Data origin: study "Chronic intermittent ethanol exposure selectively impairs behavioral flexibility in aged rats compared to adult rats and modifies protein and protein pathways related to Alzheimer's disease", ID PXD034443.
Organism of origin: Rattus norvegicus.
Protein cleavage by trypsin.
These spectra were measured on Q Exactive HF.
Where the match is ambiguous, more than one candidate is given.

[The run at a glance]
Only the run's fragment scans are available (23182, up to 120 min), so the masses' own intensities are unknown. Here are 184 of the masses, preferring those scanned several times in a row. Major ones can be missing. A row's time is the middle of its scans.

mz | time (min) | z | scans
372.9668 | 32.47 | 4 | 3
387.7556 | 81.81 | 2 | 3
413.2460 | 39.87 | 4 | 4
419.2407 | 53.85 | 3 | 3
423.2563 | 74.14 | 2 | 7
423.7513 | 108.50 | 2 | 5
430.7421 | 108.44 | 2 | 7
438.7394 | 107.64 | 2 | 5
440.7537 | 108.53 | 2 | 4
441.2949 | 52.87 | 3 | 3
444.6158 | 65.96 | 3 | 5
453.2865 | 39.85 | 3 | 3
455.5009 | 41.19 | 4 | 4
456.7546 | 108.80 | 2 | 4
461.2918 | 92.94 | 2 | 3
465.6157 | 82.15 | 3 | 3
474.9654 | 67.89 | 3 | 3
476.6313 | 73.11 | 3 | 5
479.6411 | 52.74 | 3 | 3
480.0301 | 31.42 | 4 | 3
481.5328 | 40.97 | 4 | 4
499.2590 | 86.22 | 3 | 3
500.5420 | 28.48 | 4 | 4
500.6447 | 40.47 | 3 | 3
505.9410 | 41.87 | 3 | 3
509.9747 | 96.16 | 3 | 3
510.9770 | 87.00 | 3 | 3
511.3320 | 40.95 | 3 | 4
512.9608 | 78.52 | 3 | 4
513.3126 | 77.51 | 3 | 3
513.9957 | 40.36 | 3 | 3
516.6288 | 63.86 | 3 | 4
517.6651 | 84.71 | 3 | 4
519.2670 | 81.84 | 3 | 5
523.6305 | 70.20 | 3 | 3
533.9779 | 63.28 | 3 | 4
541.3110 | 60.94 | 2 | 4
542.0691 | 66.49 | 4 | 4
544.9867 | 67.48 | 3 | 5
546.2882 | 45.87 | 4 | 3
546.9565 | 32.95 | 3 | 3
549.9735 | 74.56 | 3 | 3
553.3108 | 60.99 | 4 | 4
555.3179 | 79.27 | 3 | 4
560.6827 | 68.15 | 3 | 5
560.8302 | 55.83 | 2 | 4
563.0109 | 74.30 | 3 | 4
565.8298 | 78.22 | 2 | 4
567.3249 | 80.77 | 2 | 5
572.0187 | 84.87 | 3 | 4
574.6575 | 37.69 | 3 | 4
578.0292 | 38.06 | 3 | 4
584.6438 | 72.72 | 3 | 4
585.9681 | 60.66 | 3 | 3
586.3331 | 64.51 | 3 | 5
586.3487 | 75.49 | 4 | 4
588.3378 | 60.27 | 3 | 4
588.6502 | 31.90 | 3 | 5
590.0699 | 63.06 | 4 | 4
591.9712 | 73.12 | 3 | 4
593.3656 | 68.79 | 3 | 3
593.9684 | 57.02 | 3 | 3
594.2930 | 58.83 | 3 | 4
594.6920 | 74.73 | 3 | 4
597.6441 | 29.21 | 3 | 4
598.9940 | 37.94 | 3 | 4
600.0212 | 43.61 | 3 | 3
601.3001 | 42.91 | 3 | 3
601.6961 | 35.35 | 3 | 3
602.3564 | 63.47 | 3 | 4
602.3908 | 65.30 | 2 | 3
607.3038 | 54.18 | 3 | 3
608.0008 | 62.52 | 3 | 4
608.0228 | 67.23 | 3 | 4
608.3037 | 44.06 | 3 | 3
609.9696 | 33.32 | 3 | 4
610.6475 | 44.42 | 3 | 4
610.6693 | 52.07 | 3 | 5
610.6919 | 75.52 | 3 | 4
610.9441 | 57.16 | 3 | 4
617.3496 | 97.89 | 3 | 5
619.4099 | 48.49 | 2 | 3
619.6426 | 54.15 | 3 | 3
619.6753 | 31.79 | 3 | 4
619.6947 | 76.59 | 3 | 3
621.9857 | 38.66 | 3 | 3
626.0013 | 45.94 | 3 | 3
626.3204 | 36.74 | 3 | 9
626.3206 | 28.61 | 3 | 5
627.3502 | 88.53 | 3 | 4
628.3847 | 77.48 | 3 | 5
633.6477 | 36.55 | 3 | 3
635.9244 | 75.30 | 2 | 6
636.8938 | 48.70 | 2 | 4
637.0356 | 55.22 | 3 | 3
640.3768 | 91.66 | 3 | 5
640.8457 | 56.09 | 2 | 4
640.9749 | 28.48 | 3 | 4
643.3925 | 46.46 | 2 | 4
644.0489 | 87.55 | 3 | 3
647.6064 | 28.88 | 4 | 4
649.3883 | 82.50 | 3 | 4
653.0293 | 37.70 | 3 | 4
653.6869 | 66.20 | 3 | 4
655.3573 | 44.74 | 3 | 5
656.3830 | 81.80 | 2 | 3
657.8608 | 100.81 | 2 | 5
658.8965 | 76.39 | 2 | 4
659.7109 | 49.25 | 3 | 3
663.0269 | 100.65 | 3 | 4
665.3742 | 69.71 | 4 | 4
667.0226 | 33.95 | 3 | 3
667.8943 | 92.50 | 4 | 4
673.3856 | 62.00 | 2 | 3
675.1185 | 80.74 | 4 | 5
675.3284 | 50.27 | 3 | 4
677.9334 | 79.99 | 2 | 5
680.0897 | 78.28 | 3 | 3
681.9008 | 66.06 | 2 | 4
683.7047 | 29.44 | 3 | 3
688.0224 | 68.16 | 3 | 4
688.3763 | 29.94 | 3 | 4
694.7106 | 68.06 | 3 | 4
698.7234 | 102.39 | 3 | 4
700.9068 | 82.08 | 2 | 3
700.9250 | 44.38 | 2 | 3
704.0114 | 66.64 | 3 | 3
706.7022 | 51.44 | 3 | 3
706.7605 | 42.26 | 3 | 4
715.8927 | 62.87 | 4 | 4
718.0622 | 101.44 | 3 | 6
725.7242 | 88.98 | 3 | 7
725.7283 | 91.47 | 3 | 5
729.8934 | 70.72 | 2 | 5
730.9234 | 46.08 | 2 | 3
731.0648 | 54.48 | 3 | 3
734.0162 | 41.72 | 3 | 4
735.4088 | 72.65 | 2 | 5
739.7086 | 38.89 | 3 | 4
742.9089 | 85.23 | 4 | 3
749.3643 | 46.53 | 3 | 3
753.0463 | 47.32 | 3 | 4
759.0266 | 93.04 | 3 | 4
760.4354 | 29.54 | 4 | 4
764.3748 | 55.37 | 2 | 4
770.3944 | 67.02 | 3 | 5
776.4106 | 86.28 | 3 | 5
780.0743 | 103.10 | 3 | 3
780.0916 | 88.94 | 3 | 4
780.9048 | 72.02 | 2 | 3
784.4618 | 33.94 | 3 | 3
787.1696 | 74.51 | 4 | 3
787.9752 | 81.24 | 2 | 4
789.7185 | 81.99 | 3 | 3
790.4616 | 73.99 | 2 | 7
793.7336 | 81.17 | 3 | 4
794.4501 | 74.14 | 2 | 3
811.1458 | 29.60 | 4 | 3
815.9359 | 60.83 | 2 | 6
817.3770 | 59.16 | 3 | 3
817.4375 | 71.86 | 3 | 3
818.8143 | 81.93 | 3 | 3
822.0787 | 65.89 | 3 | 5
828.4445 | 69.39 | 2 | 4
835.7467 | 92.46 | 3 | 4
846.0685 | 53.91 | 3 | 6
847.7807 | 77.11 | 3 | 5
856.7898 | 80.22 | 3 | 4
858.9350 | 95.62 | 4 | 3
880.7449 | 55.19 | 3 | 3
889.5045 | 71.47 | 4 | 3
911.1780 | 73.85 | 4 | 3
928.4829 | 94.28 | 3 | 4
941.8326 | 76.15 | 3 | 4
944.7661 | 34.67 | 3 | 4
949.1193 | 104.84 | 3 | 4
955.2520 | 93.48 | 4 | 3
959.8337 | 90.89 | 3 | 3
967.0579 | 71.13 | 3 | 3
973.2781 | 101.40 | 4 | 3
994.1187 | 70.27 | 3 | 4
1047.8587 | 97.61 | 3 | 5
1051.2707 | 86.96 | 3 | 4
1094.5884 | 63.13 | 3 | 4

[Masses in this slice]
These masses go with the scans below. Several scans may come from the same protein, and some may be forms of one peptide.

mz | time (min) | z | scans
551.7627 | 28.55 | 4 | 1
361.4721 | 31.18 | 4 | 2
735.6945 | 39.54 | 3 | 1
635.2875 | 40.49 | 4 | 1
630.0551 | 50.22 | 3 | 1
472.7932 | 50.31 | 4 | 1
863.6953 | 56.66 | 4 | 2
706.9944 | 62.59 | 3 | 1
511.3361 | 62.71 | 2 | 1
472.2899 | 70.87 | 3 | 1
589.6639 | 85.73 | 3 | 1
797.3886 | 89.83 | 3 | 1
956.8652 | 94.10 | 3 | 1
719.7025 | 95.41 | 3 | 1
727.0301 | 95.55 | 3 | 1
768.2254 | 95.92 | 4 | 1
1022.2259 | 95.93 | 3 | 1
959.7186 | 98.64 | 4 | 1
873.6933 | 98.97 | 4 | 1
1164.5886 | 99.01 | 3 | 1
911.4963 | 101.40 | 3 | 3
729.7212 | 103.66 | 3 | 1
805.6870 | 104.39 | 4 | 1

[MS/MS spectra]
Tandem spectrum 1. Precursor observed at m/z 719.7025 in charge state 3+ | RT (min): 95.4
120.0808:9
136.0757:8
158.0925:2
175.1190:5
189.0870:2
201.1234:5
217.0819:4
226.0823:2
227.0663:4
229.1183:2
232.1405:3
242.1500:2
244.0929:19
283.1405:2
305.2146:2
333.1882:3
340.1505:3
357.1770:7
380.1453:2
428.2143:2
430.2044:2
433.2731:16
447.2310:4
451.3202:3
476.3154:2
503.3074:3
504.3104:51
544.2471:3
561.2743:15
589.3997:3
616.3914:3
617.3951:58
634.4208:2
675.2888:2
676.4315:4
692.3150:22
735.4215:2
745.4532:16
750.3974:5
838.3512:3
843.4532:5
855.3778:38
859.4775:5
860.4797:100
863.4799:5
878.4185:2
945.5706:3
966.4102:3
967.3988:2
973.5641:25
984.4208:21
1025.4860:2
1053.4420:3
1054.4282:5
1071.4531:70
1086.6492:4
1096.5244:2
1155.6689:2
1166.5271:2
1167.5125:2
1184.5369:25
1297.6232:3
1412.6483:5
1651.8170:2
Assigned peaks:
- 175.1190: y1 +R
- 232.1405: y2 +G
- 333.1882: y3 +T
- 447.2310: y4 +N
- 561.2743: y5 +N
- 692.3150: y6 +M
- 855.3778: y7 +Y
- 984.4208: y8 +E
- 1071.4531: y9 +S
- 1184.5369: y10 +L
- 1297.6232: y11 +L
- 1412.6483: y12 +D
- 433.2731: b1 +[+304.2071]-Q
- 504.3104: b2 +A
- 617.3951: b3 +L
- 745.4532: b4 +Q
- 860.4797: b5 +D
- 973.5641: b6 +L
- 1086.6492: b7 +L
- 158.0925: y1-17
- 430.2044: y4-17
- 544.2471: y5-17
- 675.2888: y6-17
- 838.3512: y7-17
- 966.4102: y8-18
- 967.3988: y8-17
- 1053.4420: y9-18
- 1054.4282: y9-17
- 1166.5271: y10-18
- 1167.5125: y10-17
- 843.4532: b5-17
- 1155.6689: b8-18
- 476.3154: a2
- 589.3997: a3
- 945.5706: a6
- 189.0870: internal-SE-28
- 201.1234: internal-LS
- 217.0819: internal-SE
- 229.1183: internal-DL
- 242.1500: internal-LQ
- 244.0929: internal-QD
- 357.1770: internal-LQD
- 380.1453: internal-SEY
- 428.2143: internal-ALQD
- 136.0757: Y immonium
- 305.2146: intact tag
Candidate peptides:
  [+304.2071]-QALQDLLSEYMNNTGR | 99%

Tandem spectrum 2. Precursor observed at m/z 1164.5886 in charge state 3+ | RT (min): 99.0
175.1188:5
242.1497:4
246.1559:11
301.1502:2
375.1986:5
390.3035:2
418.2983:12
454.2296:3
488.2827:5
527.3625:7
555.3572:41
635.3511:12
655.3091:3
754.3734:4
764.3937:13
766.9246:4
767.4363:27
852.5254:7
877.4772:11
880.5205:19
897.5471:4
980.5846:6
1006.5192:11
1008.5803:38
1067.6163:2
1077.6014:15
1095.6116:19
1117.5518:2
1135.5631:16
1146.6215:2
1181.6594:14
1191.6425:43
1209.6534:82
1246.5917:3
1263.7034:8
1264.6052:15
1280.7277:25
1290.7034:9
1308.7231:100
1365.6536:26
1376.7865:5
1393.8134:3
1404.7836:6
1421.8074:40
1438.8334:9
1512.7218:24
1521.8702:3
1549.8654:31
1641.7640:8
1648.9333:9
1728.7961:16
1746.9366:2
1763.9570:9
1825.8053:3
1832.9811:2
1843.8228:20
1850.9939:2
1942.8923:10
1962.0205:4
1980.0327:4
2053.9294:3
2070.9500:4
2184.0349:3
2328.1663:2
Assigned peaks:
- 175.1188: y1 +R
- 246.1559: y2 +A
- 375.1986: y3 +E
- 488.2827: y4 +L
- 635.3511: y5 +F
- 764.3937: y6 +E
- 877.4772: y7 +I
- 1006.5192: y8 +E
- 1135.5631: y9 +E
- 1264.6052: y10 +E
- 1365.6536: y11 +T
- 1512.7218: y12 +F
- 1641.7640: y13 +E
- 1728.7961: y14 +S
- 1843.8228: y15 +D
- 1942.8923: y16 +V
- 2070.9500: y17 +Q
- 2184.0349: y18 +L
- 418.2983: b1 +[+304.2071]-L
- 555.3572: b2 +H
- 767.4363: b4 +PD
- 880.5205: b5 +L
- 1008.5803: b6 +Q
- 1095.6116: b7 +S
- 1209.6534: b8 +N
- 1308.7231: b9 +V
- 1421.8074: b10 +L
- 1549.8654: b11 +Q
- 1648.9333: b12 +V
- 1763.9570: b13 +D
- 1850.9939: b14 +S
- 1980.0327: b15 +E
- 1117.5518: y9-18
- 1246.5917: y10-18
- 1825.8053: y15-18
- 2053.9294: y17-17
- 1077.6014: b7-18
- 1191.6425: b8-18
- 1290.7034: b9-18
- 1404.7836: b10-17
- 766.9246: b11-17^2
- 1746.9366: b13-17
- 1832.9811: b14-18
- 1962.0205: b15-18
- 390.3035: a1
- 527.3625: a2
- 852.5254: a5
- 980.5846: a6
- 1067.6163: a7
- 1181.6594: a8
- 1280.7277: a9
- 1393.8134: a10
- 1521.8702: a11
- 242.1497: internal-LQ
- 301.1502: internal-SNV
- 454.2296: internal-PDLQ
- 655.3091: internal-PDLQSN
Candidate peptides:
  [+304.2071]-LHPDLQSNVLQVDSEFTEEEIEFLEAR | 99%

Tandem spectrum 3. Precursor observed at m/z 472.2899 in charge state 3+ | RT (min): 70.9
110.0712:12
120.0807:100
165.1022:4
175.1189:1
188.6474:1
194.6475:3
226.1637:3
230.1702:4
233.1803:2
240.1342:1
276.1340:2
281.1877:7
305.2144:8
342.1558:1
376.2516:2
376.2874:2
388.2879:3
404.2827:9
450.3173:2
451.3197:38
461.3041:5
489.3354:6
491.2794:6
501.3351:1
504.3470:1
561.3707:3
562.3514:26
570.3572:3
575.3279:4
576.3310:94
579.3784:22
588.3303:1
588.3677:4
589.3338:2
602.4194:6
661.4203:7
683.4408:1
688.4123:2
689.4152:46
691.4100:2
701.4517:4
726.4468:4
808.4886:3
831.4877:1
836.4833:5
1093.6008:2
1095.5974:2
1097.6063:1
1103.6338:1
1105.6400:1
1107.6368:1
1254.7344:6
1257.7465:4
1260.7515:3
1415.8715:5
Assigned peaks:
- 451.3197: y1 +K[+304.2071]
- 226.1637: y1^2
- 579.3784: y2 +Q
- 726.4468: y3 +F
- 404.2827: b1 +[+304.2071]-V
- 461.3041: b2 +G
- 576.3310: b3 +D
- 689.4152: b4 +L
- 836.4833: b5 +F
- 561.3707: y2-18
- 562.3514: y2-17
- 376.2874: a1
- 661.4203: a4
- 808.4886: a5
- 276.1340: internal-FQ
- 120.0807: F immonium
- 305.2144: intact tag
Candidate peptides:
  [+304.2071]-VGDLFQK[+304.2071] | 99%

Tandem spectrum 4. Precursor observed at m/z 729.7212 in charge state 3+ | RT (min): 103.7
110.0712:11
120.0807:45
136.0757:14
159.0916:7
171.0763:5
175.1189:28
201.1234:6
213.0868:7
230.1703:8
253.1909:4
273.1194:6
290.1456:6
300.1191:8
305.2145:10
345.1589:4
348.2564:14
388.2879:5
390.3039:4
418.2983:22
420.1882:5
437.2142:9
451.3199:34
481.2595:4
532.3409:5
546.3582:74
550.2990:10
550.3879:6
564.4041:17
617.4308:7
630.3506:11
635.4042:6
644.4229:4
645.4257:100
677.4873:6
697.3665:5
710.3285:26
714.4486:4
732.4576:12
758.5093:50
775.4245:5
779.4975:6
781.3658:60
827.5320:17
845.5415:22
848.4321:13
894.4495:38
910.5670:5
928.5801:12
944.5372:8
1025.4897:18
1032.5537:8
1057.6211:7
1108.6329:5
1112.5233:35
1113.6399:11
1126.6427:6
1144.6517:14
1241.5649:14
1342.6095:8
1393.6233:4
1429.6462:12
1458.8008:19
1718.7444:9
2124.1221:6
Assigned peaks:
- 175.1189: y1 +R
- 290.1456: y2 +D
- 437.2142: y3 +F
- 550.2990: y4 +L
- 710.3285: y5 +C[+57.0215]
- 781.3658: y6 +A
- 894.4495: y7 +L
- 1025.4897: y8 +M
- 1112.5233: y9 +S
- 1241.5649: y10 +E
- 1342.6095: y11 +T
- 1429.6462: y12 +S
- 418.2983: b1 +[+304.2071]-I
- 546.3582: b2 +Q
- 645.4257: b3 +V
- 758.5093: b4 +L
- 845.5415: b5 +S
- 273.1194: y2-17
- 420.1882: y3-17
- 827.5320: b5-18
- 928.5801: b6-18
- 1057.6211: b7-18
- 1144.6517: b8-18
- 390.3039: a1
- 617.4308: a3
- 201.1234: internal-LS
- 345.1589: internal-LAC[+57.0215]
- 120.0807: F immonium
- 305.2145: intact tag
Candidate peptides:
  [+304.2071]-IQVLSTESMLAC[+57.0215]LFDR | 99%

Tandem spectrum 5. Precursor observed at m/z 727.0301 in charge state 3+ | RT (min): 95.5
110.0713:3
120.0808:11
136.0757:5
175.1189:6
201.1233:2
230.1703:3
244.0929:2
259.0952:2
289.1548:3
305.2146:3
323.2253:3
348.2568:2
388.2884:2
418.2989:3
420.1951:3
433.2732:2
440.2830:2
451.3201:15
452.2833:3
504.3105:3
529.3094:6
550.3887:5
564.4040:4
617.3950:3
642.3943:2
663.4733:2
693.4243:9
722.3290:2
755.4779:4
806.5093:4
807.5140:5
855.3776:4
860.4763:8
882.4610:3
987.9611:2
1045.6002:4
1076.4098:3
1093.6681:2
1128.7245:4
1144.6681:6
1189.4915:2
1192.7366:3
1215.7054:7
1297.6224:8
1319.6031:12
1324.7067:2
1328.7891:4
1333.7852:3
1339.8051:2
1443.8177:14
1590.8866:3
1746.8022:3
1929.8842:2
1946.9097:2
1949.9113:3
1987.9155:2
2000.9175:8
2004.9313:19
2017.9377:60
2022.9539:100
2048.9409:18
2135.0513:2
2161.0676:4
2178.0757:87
Assigned peaks:
- 175.1189: y1 +R
- 855.3776: y7
- 1297.6224: y11
- 1746.8022: y15
- 433.2732: b1 +[+304.2071]-Q
- 504.3105: b2 +A
- 617.3950: b3 +L
- 882.4610: b5 +QD[+21.9819]
- 1324.7067: b9
- 136.0757: Y immonium
- 305.2146: intact tag
Candidate peptides:
  [+304.2071]-QALQDLLSEYMNNTGR + a sodium ion in place of a proton (+21.982 Da) (site open) | 40%

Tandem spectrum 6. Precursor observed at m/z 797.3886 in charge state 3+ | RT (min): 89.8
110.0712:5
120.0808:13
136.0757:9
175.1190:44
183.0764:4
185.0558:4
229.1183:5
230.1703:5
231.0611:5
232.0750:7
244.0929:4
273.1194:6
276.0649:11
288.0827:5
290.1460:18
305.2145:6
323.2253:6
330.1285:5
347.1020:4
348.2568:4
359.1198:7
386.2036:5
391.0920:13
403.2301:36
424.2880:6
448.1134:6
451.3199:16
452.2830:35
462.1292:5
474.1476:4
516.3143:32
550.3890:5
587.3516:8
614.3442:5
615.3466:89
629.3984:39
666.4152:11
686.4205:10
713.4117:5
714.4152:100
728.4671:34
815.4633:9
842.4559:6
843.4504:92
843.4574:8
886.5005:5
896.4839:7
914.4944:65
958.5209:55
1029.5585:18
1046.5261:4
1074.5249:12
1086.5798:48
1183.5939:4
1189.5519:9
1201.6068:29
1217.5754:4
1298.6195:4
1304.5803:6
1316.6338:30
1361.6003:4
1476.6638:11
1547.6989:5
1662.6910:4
Assigned peaks:
- 175.1190: y1 +R
- 290.1460: y2 +D
- 403.2301: y3 +I
- 516.3143: y4 +I
- 629.3984: y5 +L
- 728.4671: y6 +V
- 958.5209: y8 +DD
- 1029.5585: y9 +A
- 1086.5798: y10 +G
- 1201.6068: y11 +D
- 1316.6338: y12 +D
- 1476.6638: y13 +C[+57.0215]
- 1547.6989: y14 +A
- 452.2830: b1 +[+304.2071]-F
- 615.3466: b2 +Y
- 714.4152: b3 +V
- 843.4574: b4 +E
- 914.4944: b5 +A
- 1074.5249: b6 +C[+57.0215]
- 1189.5519: b7 +D
- 1304.5803: b8 +D
- 1361.6003: b9 +G
- 1662.6910: b12 +ADD
- 273.1194: y2-17
- 386.2036: y3-17
- 1183.5939: y11-18
- 1298.6195: y12-18
- 896.4839: b5-18
- 424.2880: a1
- 587.3516: a2
- 686.4205: a3
- 815.4633: a4
- 886.5005: a5
- 1046.5261: a6
- 229.1183: internal-VE
- 231.0611: internal-DD
- 232.0750: internal-AC[+57.0215]
- 244.0929: internal-DGA
- 276.0649: internal-C[+57.0215]D
- 288.0827: internal-DDG
- 330.1285: internal-DDV
- 347.1020: internal-AC[+57.0215]D
- 359.1198: internal-DDGA
- 391.0920: internal-C[+57.0215]DD
- 448.1134: internal-C[+57.0215]DDG
- 462.1292: internal-AC[+57.0215]DD
- 120.0808: F immonium
- 136.0757: Y immonium
- 305.2145: intact tag
Candidate peptides:
  [+304.2071]-FYVEAC[+57.0215]DDGADDVLIIDR | 99%

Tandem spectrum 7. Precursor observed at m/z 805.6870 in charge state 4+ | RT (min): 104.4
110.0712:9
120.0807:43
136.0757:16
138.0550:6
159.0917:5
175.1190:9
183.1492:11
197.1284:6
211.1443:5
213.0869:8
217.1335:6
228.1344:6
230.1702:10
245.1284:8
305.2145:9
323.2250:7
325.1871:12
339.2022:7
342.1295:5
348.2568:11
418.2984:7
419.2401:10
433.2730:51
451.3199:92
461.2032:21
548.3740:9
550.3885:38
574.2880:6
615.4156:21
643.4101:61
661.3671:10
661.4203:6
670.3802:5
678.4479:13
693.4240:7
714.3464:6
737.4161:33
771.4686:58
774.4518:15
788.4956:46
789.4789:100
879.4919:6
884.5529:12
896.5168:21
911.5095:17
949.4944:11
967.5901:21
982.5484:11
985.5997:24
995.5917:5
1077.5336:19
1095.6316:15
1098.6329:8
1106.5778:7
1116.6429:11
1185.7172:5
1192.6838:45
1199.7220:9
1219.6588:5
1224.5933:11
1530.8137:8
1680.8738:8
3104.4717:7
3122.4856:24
Assigned peaks:
- 451.3199: y1 +K[+304.2071]
- 550.3885: y2 +V
- 678.4479: y3 +Q
- 896.5168: y4 +W[+31.9898]
- 995.5917: y5 +V
- 1530.8137: y10
- 433.2730: b1 +[+304.2071]-Q
- 643.4101: b3 +PI
- 771.4686: b4 +Q
- 884.5529: b5 +I
- 985.5997: b6 +T
- 1116.6429: b7 +M
- 661.4203: y3-17
- 879.4919: y4-17
- 967.5901: b6-18
- 1098.6329: b7-18
- 615.4156: a3
- 183.1492: internal-PI-28
- 211.1443: internal-PI
- 217.1335: internal-PF-28
- 228.1344: internal-QV
- 245.1284: internal-PF
- 339.2022: internal-PIQ
- 461.2032: internal-PFTD
- 574.2880: internal-PFTDI
- 120.0807: F immonium
- 159.0917: W immonium
- 305.2145: intact tag
Candidate peptides:
  [+304.2071]-QPIQITMPFTDIGTFETVW[+31.9898]QVK[+304.2071] | 90%

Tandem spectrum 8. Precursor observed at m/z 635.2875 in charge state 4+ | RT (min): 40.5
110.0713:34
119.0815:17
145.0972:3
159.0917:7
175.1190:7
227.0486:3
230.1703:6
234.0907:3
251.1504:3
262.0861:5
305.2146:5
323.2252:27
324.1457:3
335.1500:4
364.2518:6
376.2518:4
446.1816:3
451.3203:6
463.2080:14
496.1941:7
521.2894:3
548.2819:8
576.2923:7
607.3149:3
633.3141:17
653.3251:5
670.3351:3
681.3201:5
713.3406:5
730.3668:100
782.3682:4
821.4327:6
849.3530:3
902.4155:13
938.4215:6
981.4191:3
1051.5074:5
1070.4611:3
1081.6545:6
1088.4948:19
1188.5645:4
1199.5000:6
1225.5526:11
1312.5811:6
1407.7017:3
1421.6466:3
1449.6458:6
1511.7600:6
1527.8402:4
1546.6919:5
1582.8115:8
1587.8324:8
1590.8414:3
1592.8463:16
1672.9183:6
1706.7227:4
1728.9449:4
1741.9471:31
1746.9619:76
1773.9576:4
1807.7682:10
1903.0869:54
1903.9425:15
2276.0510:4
Assigned peaks:
- 175.1190: y1 +R
- 335.1500: y2 +C[+57.0215]
- 463.2080: y3 +Q
- 576.2923: y4 +L
- 633.3141: y5 +G
- 730.3668: y6 +P
- 902.4155: y8 +GD
- 1088.4948: y9 +W
- 1225.5526: y10 +H
- 653.3251: b3 +[+304.2071]-TC[+57.0215]S
- 782.3682: b4 +E
- 1070.4611: b6 +C[+57.0215]Q
- 1199.5000: b7 +E
- 1312.5811: b8 +L
- 1449.6458: b9 +H
- 1807.7682: b12 +WGD
- 981.4191: b14^2 +PG
- 446.1816: y3-17
- 713.3406: y6-17
- 548.2819: b2-18
- 1421.6466: a9
- 251.1504: internal-LH
- 324.1457: internal-HW
- 496.1941: internal-HWGD
- 110.0713: H immonium
- 159.0917: W immonium
- 305.2146: intact tag
Candidate peptides:
  [+304.2071]-TC[+57.0215]SEC[+57.0215]QELHWGDPGLQC[+57.0215]R at M+1 | 99%

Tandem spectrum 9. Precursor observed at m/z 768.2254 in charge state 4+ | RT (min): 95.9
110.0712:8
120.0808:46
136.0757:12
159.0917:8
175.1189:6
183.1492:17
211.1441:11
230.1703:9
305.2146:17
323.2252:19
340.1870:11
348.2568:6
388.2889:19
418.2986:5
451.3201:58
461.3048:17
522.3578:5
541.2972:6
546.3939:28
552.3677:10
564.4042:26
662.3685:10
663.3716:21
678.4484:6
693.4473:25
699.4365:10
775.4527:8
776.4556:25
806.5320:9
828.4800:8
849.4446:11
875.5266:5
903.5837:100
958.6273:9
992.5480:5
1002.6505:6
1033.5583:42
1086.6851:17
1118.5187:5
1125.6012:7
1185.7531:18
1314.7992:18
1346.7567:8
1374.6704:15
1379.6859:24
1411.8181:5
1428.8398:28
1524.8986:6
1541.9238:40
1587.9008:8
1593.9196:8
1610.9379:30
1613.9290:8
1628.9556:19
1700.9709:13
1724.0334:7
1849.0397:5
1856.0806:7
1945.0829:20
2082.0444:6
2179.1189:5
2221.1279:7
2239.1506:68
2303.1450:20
Assigned peaks:
- 451.3201: y1 +K[+304.2071]
- 564.4042: y2 +L
- 693.4473: y3 +E
- 806.5320: y4 +L
- 903.5837: y5 +P
- 1002.6505: y6 +V
- 546.3939: b2 +IK[+304.2071]
- 958.6273: b6
- 1086.6851: b7 +Q
- 1185.7531: b8 +V
- 1314.7992: b9 +E
- 1428.8398: b10 +N
- 1541.9238: b11 +I
- 1628.9556: b12 +S
- 1856.0806: b15 +IGG
- 1411.8181: b10-17
- 1524.8986: b11-17
- 1610.9379: b12-18
- 1724.0334: b13-18
- 183.1492: internal-PL-28
- 211.1441: internal-PL
- 340.1870: internal-PLE
- 541.2972: internal-PTTLQ
- 305.2146: intact tag
Candidate peptides:
  IK[+304.2071]PTTLQVENISIGGVLVPLELK[+304.2071] | 99%

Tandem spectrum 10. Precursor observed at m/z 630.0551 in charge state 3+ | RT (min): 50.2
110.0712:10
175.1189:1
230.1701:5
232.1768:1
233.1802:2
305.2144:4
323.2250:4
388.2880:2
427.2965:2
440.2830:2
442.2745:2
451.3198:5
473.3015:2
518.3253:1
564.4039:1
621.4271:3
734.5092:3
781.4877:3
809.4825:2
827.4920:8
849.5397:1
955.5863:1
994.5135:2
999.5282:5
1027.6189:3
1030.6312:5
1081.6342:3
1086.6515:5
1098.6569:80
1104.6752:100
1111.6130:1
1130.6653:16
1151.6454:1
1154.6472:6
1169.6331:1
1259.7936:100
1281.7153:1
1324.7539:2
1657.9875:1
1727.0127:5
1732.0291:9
Assigned peaks:
- 451.3198: y1 +K[+304.2071]
- 564.4039: y2 +L
- 621.4271: y3 +G
- 734.5092: y4 +L
- 849.5397: y5 +D
- 1151.6454: y8 +C[+57.0215]AA
- 1154.6472: b5
- 1324.7539: b7 +LG
- 305.2144: intact tag
Candidate peptides:
  [+304.2071]-K[+304.2071]C[+57.0215]AADLGLK[+304.2071] | 90%

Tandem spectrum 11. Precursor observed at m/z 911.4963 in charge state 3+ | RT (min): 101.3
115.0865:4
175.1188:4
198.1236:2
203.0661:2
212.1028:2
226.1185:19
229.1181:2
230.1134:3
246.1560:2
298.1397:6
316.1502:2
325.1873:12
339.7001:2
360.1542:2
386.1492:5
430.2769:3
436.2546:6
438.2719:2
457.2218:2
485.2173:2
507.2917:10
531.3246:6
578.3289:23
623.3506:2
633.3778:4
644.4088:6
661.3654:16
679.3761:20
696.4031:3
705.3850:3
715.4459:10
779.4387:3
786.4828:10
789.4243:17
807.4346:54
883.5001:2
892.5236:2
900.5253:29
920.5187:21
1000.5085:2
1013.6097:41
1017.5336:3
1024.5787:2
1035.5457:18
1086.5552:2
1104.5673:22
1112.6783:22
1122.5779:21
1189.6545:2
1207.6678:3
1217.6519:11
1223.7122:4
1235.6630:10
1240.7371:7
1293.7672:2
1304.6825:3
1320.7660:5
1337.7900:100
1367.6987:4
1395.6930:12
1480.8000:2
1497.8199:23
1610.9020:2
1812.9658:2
Assigned peaks:
- 175.1188: y1 +R
- 246.1560: y2 +A
- 430.2769: y4 +LA
- 531.3246: y5 +T
- 644.4088: y6 +L
- 715.4459: y7 +A
- 786.4828: y8 +A
- 900.5253: y9 +N
- 1013.6097: y10 +I
- 1112.6783: y11 +V
- 1240.7371: y12 +Q
- 1337.7900: y13 +P
- 1497.8199: y14 +C[+57.0215]
- 1610.9020: y15 +L
- 1812.9658: y17 +DS
- 436.2546: b1 +[+304.2071]-M
- 507.2917: b2 +A
- 578.3289: b3 +A
- 679.3761: b4 +T
- 807.4346: b5 +Q
- 920.5187: b6 +I
- 1035.5457: b7 +D
- 1122.5779: b8 +S
- 1235.6630: b9 +L
- 1395.6930: b10 +C[+57.0215]
- 883.5001: y9-17
- 1223.7122: y12-17
- 1320.7660: y13-17
- 1480.8000: y14-17
- 661.3654: b4-18
- 789.4243: b5-18
- 1017.5336: b7-18
- 1104.5673: b8-18
- 1217.6519: b9-18
- 779.4387: a5
- 892.5236: a6
- 1207.6678: a9
- 1367.6987: a10
- 198.1236: internal-PQ-28
- 203.0661: internal-DS
- 212.1028: internal-TQ-18
- 226.1185: internal-PQ
- 229.1181: internal-ID
- 230.1134: internal-TQ
- 298.1397: internal-IDS-18
- 316.1502: internal-IDS
- 325.1873: internal-PQV
- 386.1492: internal-C[+57.0215]PQ
- 438.2719: internal-PQVI
- 485.2173: internal-C[+57.0215]PQV
- 623.3506: internal-PQVINA
Candidate peptides:
  [+304.2071]-MAATQIDSLC[+57.0215]PQVINAALTLAAR | 99%

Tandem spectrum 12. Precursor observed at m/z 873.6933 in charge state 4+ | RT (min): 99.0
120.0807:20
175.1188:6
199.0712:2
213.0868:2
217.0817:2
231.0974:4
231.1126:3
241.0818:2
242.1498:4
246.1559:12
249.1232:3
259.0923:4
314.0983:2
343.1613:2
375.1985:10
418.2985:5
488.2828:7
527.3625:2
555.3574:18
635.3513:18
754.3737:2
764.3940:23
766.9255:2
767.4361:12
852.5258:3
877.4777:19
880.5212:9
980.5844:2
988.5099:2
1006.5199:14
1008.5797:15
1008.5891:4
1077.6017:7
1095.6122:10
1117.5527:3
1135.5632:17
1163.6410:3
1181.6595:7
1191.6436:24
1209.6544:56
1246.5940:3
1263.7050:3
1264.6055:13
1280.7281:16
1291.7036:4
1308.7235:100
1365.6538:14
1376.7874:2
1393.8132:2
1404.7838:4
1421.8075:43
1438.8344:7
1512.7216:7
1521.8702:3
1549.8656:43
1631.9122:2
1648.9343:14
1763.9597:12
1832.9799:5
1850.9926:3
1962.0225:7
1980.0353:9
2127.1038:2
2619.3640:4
Same neutral mass as scan 2, at another charge and at about the same time. Recurring here: scan 2's y5, y6, y7, y8, y9, y10, y11 and y12.
Assigned peaks:
- 175.1188: y1 +R
- 246.1559: y2 +A
- 375.1985: y3 +E
- 488.2828: y4 +L
- 635.3513: y5 +F
- 764.3940: y6 +E
- 877.4777: y7 +I
- 1006.5199: y8 +E
- 1135.5632: y9 +E
- 1264.6055: y10 +E
- 1365.6538: y11 +T
- 1512.7216: y12 +F
- 418.2985: b1 +[+304.2071]-L
- 555.3574: b2 +H
- 767.4361: b4 +PD
- 880.5212: b5 +L
- 1008.5797: b6 +Q
- 1095.6122: b7 +S
- 1209.6544: b8 +N
- 1308.7235: b9 +V
- 1421.8075: b10 +L
- 1549.8656: b11 +Q
- 1648.9343: b12 +V
- 1763.9597: b13 +D
- 1850.9926: b14 +S
- 1980.0353: b15 +E
- 2127.1038: b16 +F
- 988.5099: y8-18
- 1117.5527: y9-18
- 1246.5940: y10-18
- 1077.6017: b7-18
- 1191.6436: b8-18
- 1291.7036: b9-17
- 1404.7838: b10-17
- 766.9255: b11-17^2
- 1631.9122: b12-17
- 1832.9799: b14-18
- 1962.0225: b15-18
- 527.3625: a2
- 852.5258: a5
- 980.5844: a6
- 1181.6595: a8
- 1280.7281: a9
- 1393.8132: a10
- 1521.8702: a11
- 199.0712: internal-SE-18
- 213.0868: internal-PD
- 217.0817: internal-SE
- 231.0974: internal-TE
- 231.1126: internal-FT-18
- 241.0818: internal-EE-18
- 242.1498: internal-LQ
- 249.1232: internal-FT
- 259.0923: internal-EE
- 343.1613: internal-QVD
- 120.0807: F immonium
Candidate peptides:
  [+304.2071]-LHPDLQSNVLQVDSEFTEEEIEFLEAR | 99%

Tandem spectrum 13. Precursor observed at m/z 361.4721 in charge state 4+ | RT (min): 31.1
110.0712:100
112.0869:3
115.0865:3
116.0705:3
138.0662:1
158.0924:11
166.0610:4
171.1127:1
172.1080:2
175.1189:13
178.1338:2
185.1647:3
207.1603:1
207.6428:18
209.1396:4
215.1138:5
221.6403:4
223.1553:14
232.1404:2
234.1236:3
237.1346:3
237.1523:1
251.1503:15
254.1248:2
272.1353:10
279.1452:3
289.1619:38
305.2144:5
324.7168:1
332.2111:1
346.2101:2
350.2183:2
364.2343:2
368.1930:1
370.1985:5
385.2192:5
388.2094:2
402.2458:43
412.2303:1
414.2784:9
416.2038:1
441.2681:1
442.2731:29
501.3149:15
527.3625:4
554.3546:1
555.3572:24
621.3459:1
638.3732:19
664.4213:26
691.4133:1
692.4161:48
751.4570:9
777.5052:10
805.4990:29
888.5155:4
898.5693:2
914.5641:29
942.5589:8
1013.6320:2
Assigned peaks:
- 175.1189: y1 +R
- 232.1404: y2 +G
- 289.1619: y3 +G
- 402.2458: y4 +L
- 501.3149: y5 +V
- 638.3732: y6 +H
- 751.4570: y7 +L
- 888.5155: y8 +H
- 442.2731: b1 +[+304.2071]-H
- 221.6403: b1^2
- 555.3572: b2 +I
- 692.4161: b3 +H
- 805.4990: b4 +L
- 942.5589: b5 +H
- 158.0924: y1-17
- 215.1138: y2-17
- 272.1353: y3-17
- 385.2192: y4-17
- 621.3459: y6-17
- 414.2784: a1
- 527.3625: a2
- 664.4213: a3
- 777.5052: a4
- 914.5641: a5
- 171.1127: internal-LG
- 209.1396: internal-HV-28
- 223.1553: internal-IH-28
- 237.1346: internal-HV
- 251.1503: internal-IH
- 350.2183: internal-LHV
- 364.2343: internal-IHL
- 388.2094: internal-HLH
- 110.0712: H immonium
- 112.0869: R-17 immonium
- 305.2144: intact tag
Candidate peptides:
  [+304.2071]-HIHLHVLGGR | 50%
  [+304.2071]-HLHIHVLGGR | 50%
The I/L forms fit the peaks equally well.

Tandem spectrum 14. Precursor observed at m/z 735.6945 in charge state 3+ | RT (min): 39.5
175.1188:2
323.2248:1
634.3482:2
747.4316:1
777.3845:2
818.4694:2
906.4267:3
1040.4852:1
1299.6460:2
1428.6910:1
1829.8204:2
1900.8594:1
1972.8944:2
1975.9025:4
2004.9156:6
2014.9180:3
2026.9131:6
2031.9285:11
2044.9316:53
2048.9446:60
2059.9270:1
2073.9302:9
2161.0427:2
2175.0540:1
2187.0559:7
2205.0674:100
Assigned peaks:
- 175.1188: y1 +R
- 777.3845: y8
- 906.4267: y9 +E
- 1829.8204: y19
- 634.3482: b4
- 747.4316: b5 +L
- 818.4694: b6 +A
- 1299.6460: b11
- 1428.6910: b12 +E
- 2205.0674: precursor
Candidate peptides:
  [+304.2071]-AGNSLAASTAEETAGSAQSR and a sodium ion in place of a proton (+21.982 Da), position not fixed by the fragments | 40%

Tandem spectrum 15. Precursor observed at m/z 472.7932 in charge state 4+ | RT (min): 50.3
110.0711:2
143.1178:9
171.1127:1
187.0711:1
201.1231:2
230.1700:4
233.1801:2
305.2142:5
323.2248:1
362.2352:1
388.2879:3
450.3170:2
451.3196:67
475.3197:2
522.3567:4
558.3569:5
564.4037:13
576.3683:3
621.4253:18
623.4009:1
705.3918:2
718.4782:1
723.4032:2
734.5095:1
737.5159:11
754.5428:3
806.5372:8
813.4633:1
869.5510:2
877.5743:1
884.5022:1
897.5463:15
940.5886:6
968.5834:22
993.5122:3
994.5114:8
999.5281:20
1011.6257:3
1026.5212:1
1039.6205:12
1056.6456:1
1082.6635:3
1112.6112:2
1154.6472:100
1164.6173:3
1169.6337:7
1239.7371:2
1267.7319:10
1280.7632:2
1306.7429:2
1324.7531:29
The same neutral mass as scan 10, at another charge and at about the same time. Recurring here: scan 10's b5, b7, y1, y2, y3 and y4.
Assigned peaks:
- 451.3196: y1 +K[+304.2071]
- 564.4037: y2 +L
- 621.4253: y3 +G
- 734.5095: y4 +L
- 737.5159: b1 +[+304.2071]-K[+304.2071]
- 897.5463: b2 +C[+57.0215]
- 968.5834: b3 +A
- 1039.6205: b4 +A
- 1154.6472: b5 +D
- 1267.7319: b6 +L
- 1324.7531: b7 +G
- 1306.7429: b7-18
- 869.5510: a2
- 940.5886: a3
- 1011.6257: a4
- 1239.7371: a6
- 143.1178: internal-LG-28
- 171.1127: internal-LG
- 187.0711: internal-AD
- 305.2142: intact tag
Candidate peptides:
  [+304.2071]-K[+304.2071]C[+57.0215]AADLGLK[+304.2071] | 99%

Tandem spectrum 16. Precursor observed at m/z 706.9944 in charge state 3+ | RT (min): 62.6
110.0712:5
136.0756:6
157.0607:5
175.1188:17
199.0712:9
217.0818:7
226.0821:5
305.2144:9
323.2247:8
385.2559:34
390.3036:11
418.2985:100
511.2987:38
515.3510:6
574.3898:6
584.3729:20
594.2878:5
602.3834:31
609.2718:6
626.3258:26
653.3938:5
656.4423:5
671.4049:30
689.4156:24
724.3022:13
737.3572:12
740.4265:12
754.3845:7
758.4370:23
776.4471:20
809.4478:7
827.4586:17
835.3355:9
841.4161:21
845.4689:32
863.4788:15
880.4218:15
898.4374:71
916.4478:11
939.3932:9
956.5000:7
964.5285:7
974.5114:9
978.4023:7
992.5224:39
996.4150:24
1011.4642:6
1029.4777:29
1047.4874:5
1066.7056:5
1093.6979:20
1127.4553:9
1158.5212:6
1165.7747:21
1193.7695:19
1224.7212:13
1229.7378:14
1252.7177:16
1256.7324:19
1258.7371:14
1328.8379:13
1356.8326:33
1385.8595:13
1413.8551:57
Assigned peaks:
- 175.1188: y1 +R
- 385.2559: y3 +PL
- 609.2718: y5 +GS[+79.9663]
- 724.3022: y6 +D
- 939.3932: y8 +SQ
- 996.4150: y9 +G
- 1127.4553: y10 +M
- 418.2985: b1 +[+304.2071]-L
- 515.3510: b2 +P
- 602.3834: b3 +S
- 689.4156: b4 +S
- 776.4471: b5 +S
- 863.4788: b6 +S
- 992.5224: b7 +E
- 511.2987: y5-98
- 626.3258: y6-98
- 754.3845: y7-98
- 835.3355: y7-17
- 841.4161: y8-98
- 898.4374: y9-98
- 978.4023: y9-18
- 1029.4777: y10-98
- 1158.5212: y11-98
- 584.3729: b3-18
- 671.4049: b4-18
- 758.4370: b5-18
- 845.4689: b6-18
- 974.5114: b7-18
- 390.3036: a1
- 574.3898: a3
- 964.5285: a7
- 199.0712: internal-SE-18
- 217.0818: internal-SE
- 305.2144: intact tag
Candidate peptides:
  [+304.2071]-LPSSSSEMGSQDGS[+79.9663]PLR | 98%

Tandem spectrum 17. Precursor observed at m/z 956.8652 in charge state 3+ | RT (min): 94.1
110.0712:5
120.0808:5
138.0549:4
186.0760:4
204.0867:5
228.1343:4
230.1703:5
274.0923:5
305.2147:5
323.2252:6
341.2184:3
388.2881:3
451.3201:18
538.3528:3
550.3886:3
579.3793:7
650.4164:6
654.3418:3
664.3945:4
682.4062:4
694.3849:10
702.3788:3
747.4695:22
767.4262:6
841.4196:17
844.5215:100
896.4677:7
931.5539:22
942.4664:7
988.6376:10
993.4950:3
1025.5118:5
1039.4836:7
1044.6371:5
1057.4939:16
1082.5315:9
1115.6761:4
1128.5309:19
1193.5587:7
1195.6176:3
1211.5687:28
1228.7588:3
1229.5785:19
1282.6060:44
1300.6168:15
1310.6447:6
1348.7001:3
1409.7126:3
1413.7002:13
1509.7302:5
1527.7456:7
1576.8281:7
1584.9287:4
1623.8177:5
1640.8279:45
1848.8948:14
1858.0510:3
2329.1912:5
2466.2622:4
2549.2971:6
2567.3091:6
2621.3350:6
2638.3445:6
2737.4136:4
Assigned peaks:
- 451.3201: y1 +K[+304.2071]
- 579.3793: y2 +Q
- 650.4164: y3 +A
- 747.4695: y4 +P
- 844.5215: y5 +P
- 931.5539: y6 +S
- 1044.6371: y7 +L
- 1115.6761: y8 +A
- 1228.7588: y9 +L
- 694.3849: b5
- 841.4196: b6 +M[+15.9949]
- 942.4664: b7 +T
- 1057.4939: b8 +D
- 1128.5309: b9 +A
- 1229.5785: b10 +T
- 1300.6168: b11 +A
- 1413.7002: b12 +L
- 1527.7456: b13 +N
- 1640.8279: b14 +I
- 993.4950: b8-64
- 1039.4836: b8-18
- 1211.5687: b10-18
- 1282.6060: b11-18
- 1509.7302: b13-18
- 1576.8281: b14-64
- 228.1343: internal-LN
- 341.2184: internal-LNI
- 120.0808: F immonium
- 305.2147: intact tag
Candidate peptides:
  [+304.2071]-GFGGAM[+15.9949]TDATALNILALSPPAQK[+304.2071] | 99%

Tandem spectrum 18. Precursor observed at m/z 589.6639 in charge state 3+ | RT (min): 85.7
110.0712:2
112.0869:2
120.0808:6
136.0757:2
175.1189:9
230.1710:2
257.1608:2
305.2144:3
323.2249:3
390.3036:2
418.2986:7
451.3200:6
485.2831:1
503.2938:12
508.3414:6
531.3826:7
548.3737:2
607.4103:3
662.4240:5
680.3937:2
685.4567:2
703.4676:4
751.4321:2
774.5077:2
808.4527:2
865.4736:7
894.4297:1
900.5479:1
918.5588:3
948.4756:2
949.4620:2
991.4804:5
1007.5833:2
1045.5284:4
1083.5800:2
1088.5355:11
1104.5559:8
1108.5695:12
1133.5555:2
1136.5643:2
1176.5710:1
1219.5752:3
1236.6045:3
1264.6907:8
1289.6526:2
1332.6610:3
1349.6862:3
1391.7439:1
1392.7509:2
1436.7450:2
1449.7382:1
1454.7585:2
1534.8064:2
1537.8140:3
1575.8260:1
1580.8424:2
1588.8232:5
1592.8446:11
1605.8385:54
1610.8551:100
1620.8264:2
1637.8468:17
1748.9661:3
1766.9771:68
Assigned peaks:
- 175.1189: y1 +R
- 503.2938: y4 +QLS
- 1236.6045: y11
- 1349.6862: y12 +I
- 418.2986: b1 +[+304.2071]-I
- 531.3826: b2 +I
- 662.4240: b3 +M
- 1264.6907: b9
- 1392.7509: b10 +Q
- 485.2831: y4-18
- 894.4297: y8-17
- 991.4804: y9-17
- 1088.5355: y10-17
- 1219.5752: y11-17
- 1332.6610: y12-17
- 1575.8260: b12-17
- 390.3036: a1
- 1766.9771: precursor
- 112.0869: R-17 immonium
- 305.2144: intact tag
Candidate peptides:
  [+304.2071]-IIMPPSALDQLSR with a sodium ion in place of a proton (+21.982 Da) (unlocalised) | 90%

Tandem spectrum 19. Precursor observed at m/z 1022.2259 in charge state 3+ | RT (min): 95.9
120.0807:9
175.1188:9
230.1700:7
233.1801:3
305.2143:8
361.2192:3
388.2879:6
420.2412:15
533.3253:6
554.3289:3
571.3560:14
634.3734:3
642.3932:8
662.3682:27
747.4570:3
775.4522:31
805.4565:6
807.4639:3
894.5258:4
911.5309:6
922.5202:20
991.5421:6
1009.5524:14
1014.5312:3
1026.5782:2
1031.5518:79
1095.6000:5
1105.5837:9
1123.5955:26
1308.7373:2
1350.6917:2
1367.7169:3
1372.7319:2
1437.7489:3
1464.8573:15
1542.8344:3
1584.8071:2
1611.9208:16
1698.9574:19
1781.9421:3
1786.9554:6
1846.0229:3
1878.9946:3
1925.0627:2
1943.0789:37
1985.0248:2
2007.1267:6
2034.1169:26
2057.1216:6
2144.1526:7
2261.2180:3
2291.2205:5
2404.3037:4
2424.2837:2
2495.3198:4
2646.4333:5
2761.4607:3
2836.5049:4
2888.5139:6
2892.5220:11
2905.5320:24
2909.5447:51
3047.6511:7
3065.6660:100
Assigned peaks:
- 175.1188: y1 +R
- 361.2192: y3 +SV
- 571.3560: y5 +PI
- 642.3932: y6 +A
- 805.4565: y7 +Y
- 1031.5518: y9 +PE
- 420.2412: b1 +[+304.2071]-D
- 533.3253: b2 +L
- 662.3682: b3 +E
- 775.4522: b4 +L
- 922.5202: b5 +F
- 1009.5524: b6 +S
- 1123.5955: b7 +N
- 1367.7169: b9 +PF
- 2034.1169: b12 +SFK[+304.2071]
- 554.3289: y5-17
- 1014.5312: y9-17
- 1925.0627: y14-17
- 991.5421: b6-18
- 1105.5837: b7-18
- 1350.6917: b9-17
- 634.3734: a3
- 747.4570: a4
- 894.5258: a5
- 1095.6000: a7
- 911.5309: internal-PFSFK[+304.2071]
- 120.0807: F immonium
- 305.2143: intact tag
Candidate peptides:
  [+304.2071]-DLELFSNPFSFK[+304.2071]PEYAPISVR | 99%

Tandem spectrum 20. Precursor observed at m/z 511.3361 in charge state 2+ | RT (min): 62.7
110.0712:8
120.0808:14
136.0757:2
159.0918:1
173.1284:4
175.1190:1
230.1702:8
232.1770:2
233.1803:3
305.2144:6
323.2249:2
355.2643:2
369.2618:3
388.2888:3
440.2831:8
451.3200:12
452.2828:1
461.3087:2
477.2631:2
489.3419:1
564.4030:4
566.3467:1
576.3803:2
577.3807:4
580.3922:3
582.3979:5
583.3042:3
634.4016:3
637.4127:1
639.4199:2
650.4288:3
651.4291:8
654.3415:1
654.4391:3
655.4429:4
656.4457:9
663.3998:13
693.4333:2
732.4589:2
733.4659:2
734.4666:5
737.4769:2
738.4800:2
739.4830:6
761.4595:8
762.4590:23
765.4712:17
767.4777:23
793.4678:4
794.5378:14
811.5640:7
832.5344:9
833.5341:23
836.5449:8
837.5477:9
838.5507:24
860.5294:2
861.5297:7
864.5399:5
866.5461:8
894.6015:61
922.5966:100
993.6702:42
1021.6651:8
Assigned peaks: no assignments
Candidate peptides: no confident match

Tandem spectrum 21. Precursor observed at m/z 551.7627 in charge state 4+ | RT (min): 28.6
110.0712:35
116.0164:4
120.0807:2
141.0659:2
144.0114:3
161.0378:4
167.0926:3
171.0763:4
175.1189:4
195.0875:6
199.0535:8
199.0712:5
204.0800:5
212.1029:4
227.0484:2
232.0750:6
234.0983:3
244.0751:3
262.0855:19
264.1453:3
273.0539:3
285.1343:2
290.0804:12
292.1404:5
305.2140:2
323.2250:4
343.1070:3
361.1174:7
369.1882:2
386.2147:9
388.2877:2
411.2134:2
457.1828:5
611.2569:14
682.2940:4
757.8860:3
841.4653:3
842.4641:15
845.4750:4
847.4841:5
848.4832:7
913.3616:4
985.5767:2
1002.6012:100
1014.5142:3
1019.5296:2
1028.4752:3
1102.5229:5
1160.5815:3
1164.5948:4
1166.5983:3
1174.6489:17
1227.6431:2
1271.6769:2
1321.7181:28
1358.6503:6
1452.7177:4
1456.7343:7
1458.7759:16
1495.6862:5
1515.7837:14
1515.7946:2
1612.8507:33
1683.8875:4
Assigned peaks:
- 175.1189: y1 +R
- 386.2147: y4 +PGG
- 1002.6012: y7 +PSK[+304.2071]
- 1174.6489: y9 +GD
- 1321.7181: y10 +F
- 1458.7759: y11 +H
- 1515.7946: y12 +G
- 1612.8507: y13 +P
- 1683.8875: y14 +A
- 290.0804: b2 +C[+57.0215]E
- 361.1174: b3 +A
- 369.1882: y4-17
- 985.5767: y7-17
- 343.1070: b3-18
- 262.0855: a2
- 1102.5229: precursor^2
- 167.0926: internal-GH-28
- 195.0875: internal-GH
- 204.0800: internal-AC[+57.0215]-28
- 212.1029: internal-PGG
- 232.0750: internal-AC[+57.0215]
- 285.1343: internal-HF
- 292.1404: internal-PGH
- 457.1828: internal-HFGD
- 611.2569: internal-PGHFGD
- 110.0712: H immonium
- 120.0807: F immonium
- 305.2140: intact tag
Candidate peptides:
  C[+57.0215]EAC[+57.0215]APGHFGDPSK[+304.2071]PGGR | 99%

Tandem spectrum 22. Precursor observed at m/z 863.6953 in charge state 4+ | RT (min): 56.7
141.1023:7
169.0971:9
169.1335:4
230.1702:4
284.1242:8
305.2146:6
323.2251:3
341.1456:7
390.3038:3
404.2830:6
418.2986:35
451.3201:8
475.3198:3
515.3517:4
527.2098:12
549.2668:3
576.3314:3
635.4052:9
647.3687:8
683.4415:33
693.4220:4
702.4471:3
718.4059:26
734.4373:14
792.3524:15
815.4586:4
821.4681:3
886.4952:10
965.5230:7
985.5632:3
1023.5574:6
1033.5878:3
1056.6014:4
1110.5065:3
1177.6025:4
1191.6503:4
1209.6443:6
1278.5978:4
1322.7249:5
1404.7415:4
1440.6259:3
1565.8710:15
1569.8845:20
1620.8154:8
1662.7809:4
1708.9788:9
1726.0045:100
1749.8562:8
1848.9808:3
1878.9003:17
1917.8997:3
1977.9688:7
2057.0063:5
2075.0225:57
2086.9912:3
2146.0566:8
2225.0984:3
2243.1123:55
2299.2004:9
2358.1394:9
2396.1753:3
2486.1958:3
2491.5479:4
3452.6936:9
Assigned peaks:
- 451.3201: y1 +K[+304.2071]
- 635.4052: y3 +PS
- 965.5230: y7
- 1177.6025: y9 +PD
- 1404.7415: y11 +AR
- 1620.8154: y13 +SE
- 1749.8562: y14 +E
- 1878.9003: y15 +E
- 1977.9688: y16 +V
- 2075.0225: y17 +P
- 2146.0566: y18 +A
- 2243.1123: y19 +P
- 2358.1394: y20 +D
- 2486.1958: y22 +GA
- 418.2986: b1 +[+304.2071]-L
- 515.3517: b2 +P
- 683.4415: b4 +PA
- 1209.6443: b10
- 2057.0063: y17-18
- 2225.0984: y19-18
- 390.3038: a1
- 141.1023: internal-PA-28
- 169.0971: internal-PA
- 284.1242: internal-PAD
- 341.1456: internal-PADG
- 527.2098: internal-PADGAD
- 549.2668: internal-PPAPAD
- 305.2146: intact tag
Candidate peptides:
  [+304.2071]-LPPAPADGADPAPVEESEARPDGEGSPSK[+304.2071] | 99%

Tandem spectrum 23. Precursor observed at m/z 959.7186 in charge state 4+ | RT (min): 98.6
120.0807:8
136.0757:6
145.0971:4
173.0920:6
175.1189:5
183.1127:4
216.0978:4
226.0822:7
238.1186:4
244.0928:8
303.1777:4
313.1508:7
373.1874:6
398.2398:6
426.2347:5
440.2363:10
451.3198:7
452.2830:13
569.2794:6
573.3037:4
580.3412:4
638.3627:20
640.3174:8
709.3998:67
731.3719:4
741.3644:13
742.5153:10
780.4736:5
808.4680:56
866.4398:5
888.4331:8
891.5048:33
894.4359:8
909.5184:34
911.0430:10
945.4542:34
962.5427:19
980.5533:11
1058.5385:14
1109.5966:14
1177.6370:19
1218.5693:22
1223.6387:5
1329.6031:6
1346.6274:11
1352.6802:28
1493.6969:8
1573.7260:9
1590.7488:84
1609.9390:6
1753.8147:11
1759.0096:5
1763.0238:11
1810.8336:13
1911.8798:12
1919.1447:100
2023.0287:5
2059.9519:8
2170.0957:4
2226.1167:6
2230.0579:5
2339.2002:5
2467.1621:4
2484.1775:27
Assigned peaks:
- 175.1189: y1 +R
- 303.1777: y2 +Q
- 440.2363: y3 +H
- 569.2794: y4 +E
- 640.3174: y5 +A
- 741.3644: y6 +T
- 888.4331: y7 +F
- 945.4542: y8 +G
- 1058.5385: y9 +L
- 1218.5693: y10 +C[+57.0215]
- 1346.6274: y11 +Q
- 1493.6969: y12 +F
- 1590.7488: y13 +P
- 1753.8147: y14 +Y
- 1810.8336: y15 +G
- 1911.8798: y16 +T
- 2484.1775: y22
- 452.2830: b1 +[+304.2071]-F
- 638.3627: b2 +W
- 709.3998: b3 +A
- 808.4680: b4 +V
- 909.5184: b5 +T
- 980.5533: b6 +A
- 1109.5966: b7 +E
- 1223.6387: b8 +N
- 1352.6802: b9 +E
- 1329.6031: y11-17
- 1573.7260: y13-17
- 2467.1621: y22-17
- 891.5048: b5-18
- 962.5427: b6-18
- 780.4736: a4
- 145.0971: internal-TA-28
- 173.0920: internal-TA
- 216.0978: internal-SAG
- 226.0822: internal-EN-18
- 244.0928: internal-EN
- 313.1508: internal-PSAG
- 373.1874: internal-PFQ
- 426.2347: internal-PSAGL
- 573.3037: internal-PSAGLF
- 120.0807: F immonium
- 136.0757: Y immonium
Candidate peptides:
  [+304.2071]-FWAVTAENEPSAGLFTGYPFQC[+57.0215]LGFTAEHQR | 99%

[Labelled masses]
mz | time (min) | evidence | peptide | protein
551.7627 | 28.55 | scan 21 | C[+57.0215]EAC[+57.0215]APGHFGDPSK[+304.2071]PGGR | Lamb2
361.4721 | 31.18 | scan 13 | [+304.2071]-HIHLHVLGGR (I or L uncertain) | Hint1
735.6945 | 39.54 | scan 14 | [+304.2071]-AGNSLAASTAEETAGSAQSR plus a sodium ion in place of a proton (+21.982 Da), site not determined (only a guess) | Lamb2, if the peptide is right
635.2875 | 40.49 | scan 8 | [+304.2071]-TC[+57.0215]SEC[+57.0215]QELHWGDPGLQC[+57.0215]R at M+1 | Lamb2
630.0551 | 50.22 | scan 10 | [+304.2071]-K[+304.2071]C[+57.0215]AADLGLK[+304.2071] | Hint1
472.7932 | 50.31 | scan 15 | [+304.2071]-K[+304.2071]C[+57.0215]AADLGLK[+304.2071] | Hint1
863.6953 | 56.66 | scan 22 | [+304.2071]-LPPAPADGADPAPVEESEARPDGEGSPSK[+304.2071] | Bcr
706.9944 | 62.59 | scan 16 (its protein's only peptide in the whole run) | [+304.2071]-LPSSSSEMGSQDGS[+79.9663]PLR | Ggt7 (rests on one peptide)
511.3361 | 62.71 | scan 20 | unlabelled | -
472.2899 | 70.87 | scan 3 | [+304.2071]-VGDLFQK[+304.2071] | Bcr
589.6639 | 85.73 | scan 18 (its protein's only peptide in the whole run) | [+304.2071]-IIMPPSALDQLSR and a sodium ion in place of a proton (+21.982 Da), position not fixed by the fragments | Ufd1 (rests on one peptide)
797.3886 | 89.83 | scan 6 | [+304.2071]-FYVEAC[+57.0215]DDGADDVLIIDR | Sacm1l
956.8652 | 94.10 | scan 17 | [+304.2071]-GFGGAM[+15.9949]TDATALNILALSPPAQK[+304.2071] | Gba1
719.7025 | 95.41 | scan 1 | [+304.2071]-QALQDLLSEYMNNTGR | Ctnna2
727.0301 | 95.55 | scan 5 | [+304.2071]-QALQDLLSEYMNNTGR, carrying a sodium ion in place of a proton (+21.982 Da) at an undetermined site (only a guess) | Ctnna2, if the peptide is right
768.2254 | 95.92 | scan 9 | IK[+304.2071]PTTLQVENISIGGVLVPLELK[+304.2071] | Cnrip1
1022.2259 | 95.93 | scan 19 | [+304.2071]-DLELFSNPFSFK[+304.2071]PEYAPISVR | Epm2aip1
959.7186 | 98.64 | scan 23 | [+304.2071]-FWAVTAENEPSAGLFTGYPFQC[+57.0215]LGFTAEHQR | Gba1
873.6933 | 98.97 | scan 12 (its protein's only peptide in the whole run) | [+304.2071]-LHPDLQSNVLQVDSEFTEEEIEFLEAR | Ggt7 (rests on one peptide)
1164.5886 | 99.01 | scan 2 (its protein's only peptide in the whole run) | [+304.2071]-LHPDLQSNVLQVDSEFTEEEIEFLEAR | Ggt7 (rests on one peptide)
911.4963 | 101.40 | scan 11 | [+304.2071]-MAATQIDSLC[+57.0215]PQVINAALTLAAR | Ctnna2
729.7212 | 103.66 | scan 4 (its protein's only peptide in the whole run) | [+304.2071]-IQVLSTESMLAC[+57.0215]LFDR | Mfrp (rests on one peptide)
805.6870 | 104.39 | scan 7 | [+304.2071]-QPIQITMPFTDIGTFETVW[+31.9898]QVK[+304.2071] | Cnrip1

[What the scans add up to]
- Scans 1 and 11: 2 peptides of Catenin alpha-2 (Ctnna2, A0ABK0LFY4). These scans cover residues 353-368 and 463-485 of its 966 residues. Scan 5 may belong here too.
- Scans 2, 12 and 16: 2 peptides of Glutathione hydrolase 7 (Ggt7, Q99MZ4). These scans cover residues 70-86 and 596-622 of its 662 residues.
- Scans 3 and 22: 2 peptides of Breakpoint cluster region protein (Bcr, F1LXF1). These scans cover residues 97-125 and 576-582 of its 1270 residues.
- Scans 7 and 9: 2 peptides of CB1 cannabinoid receptor-interacting protein 1 (Cnrip1, Q5M7A7). These scans cover residues 52-74 and 103-124 of its 164 residues.
- Scans 8 and 21: 2 peptides of Laminin subunit beta-2 (Lamb2, P15800). These scans cover residues 968-985 and 1127-1144 of its 1801 residues. Scan 14 may belong here too.
- Scans 10, 13 and 15: 2 peptides of Adenosine 5'-monophosphoramidase HINT1 (Hint1, P62959). These scans cover residues 83-91 and 110-119 of its 126 residues.
- Scans 17 and 23: 2 peptides of Glucosylceramidase (Gba1, B2RYC9). These scans cover residues 99-121 and 246-276 of its 515 residues.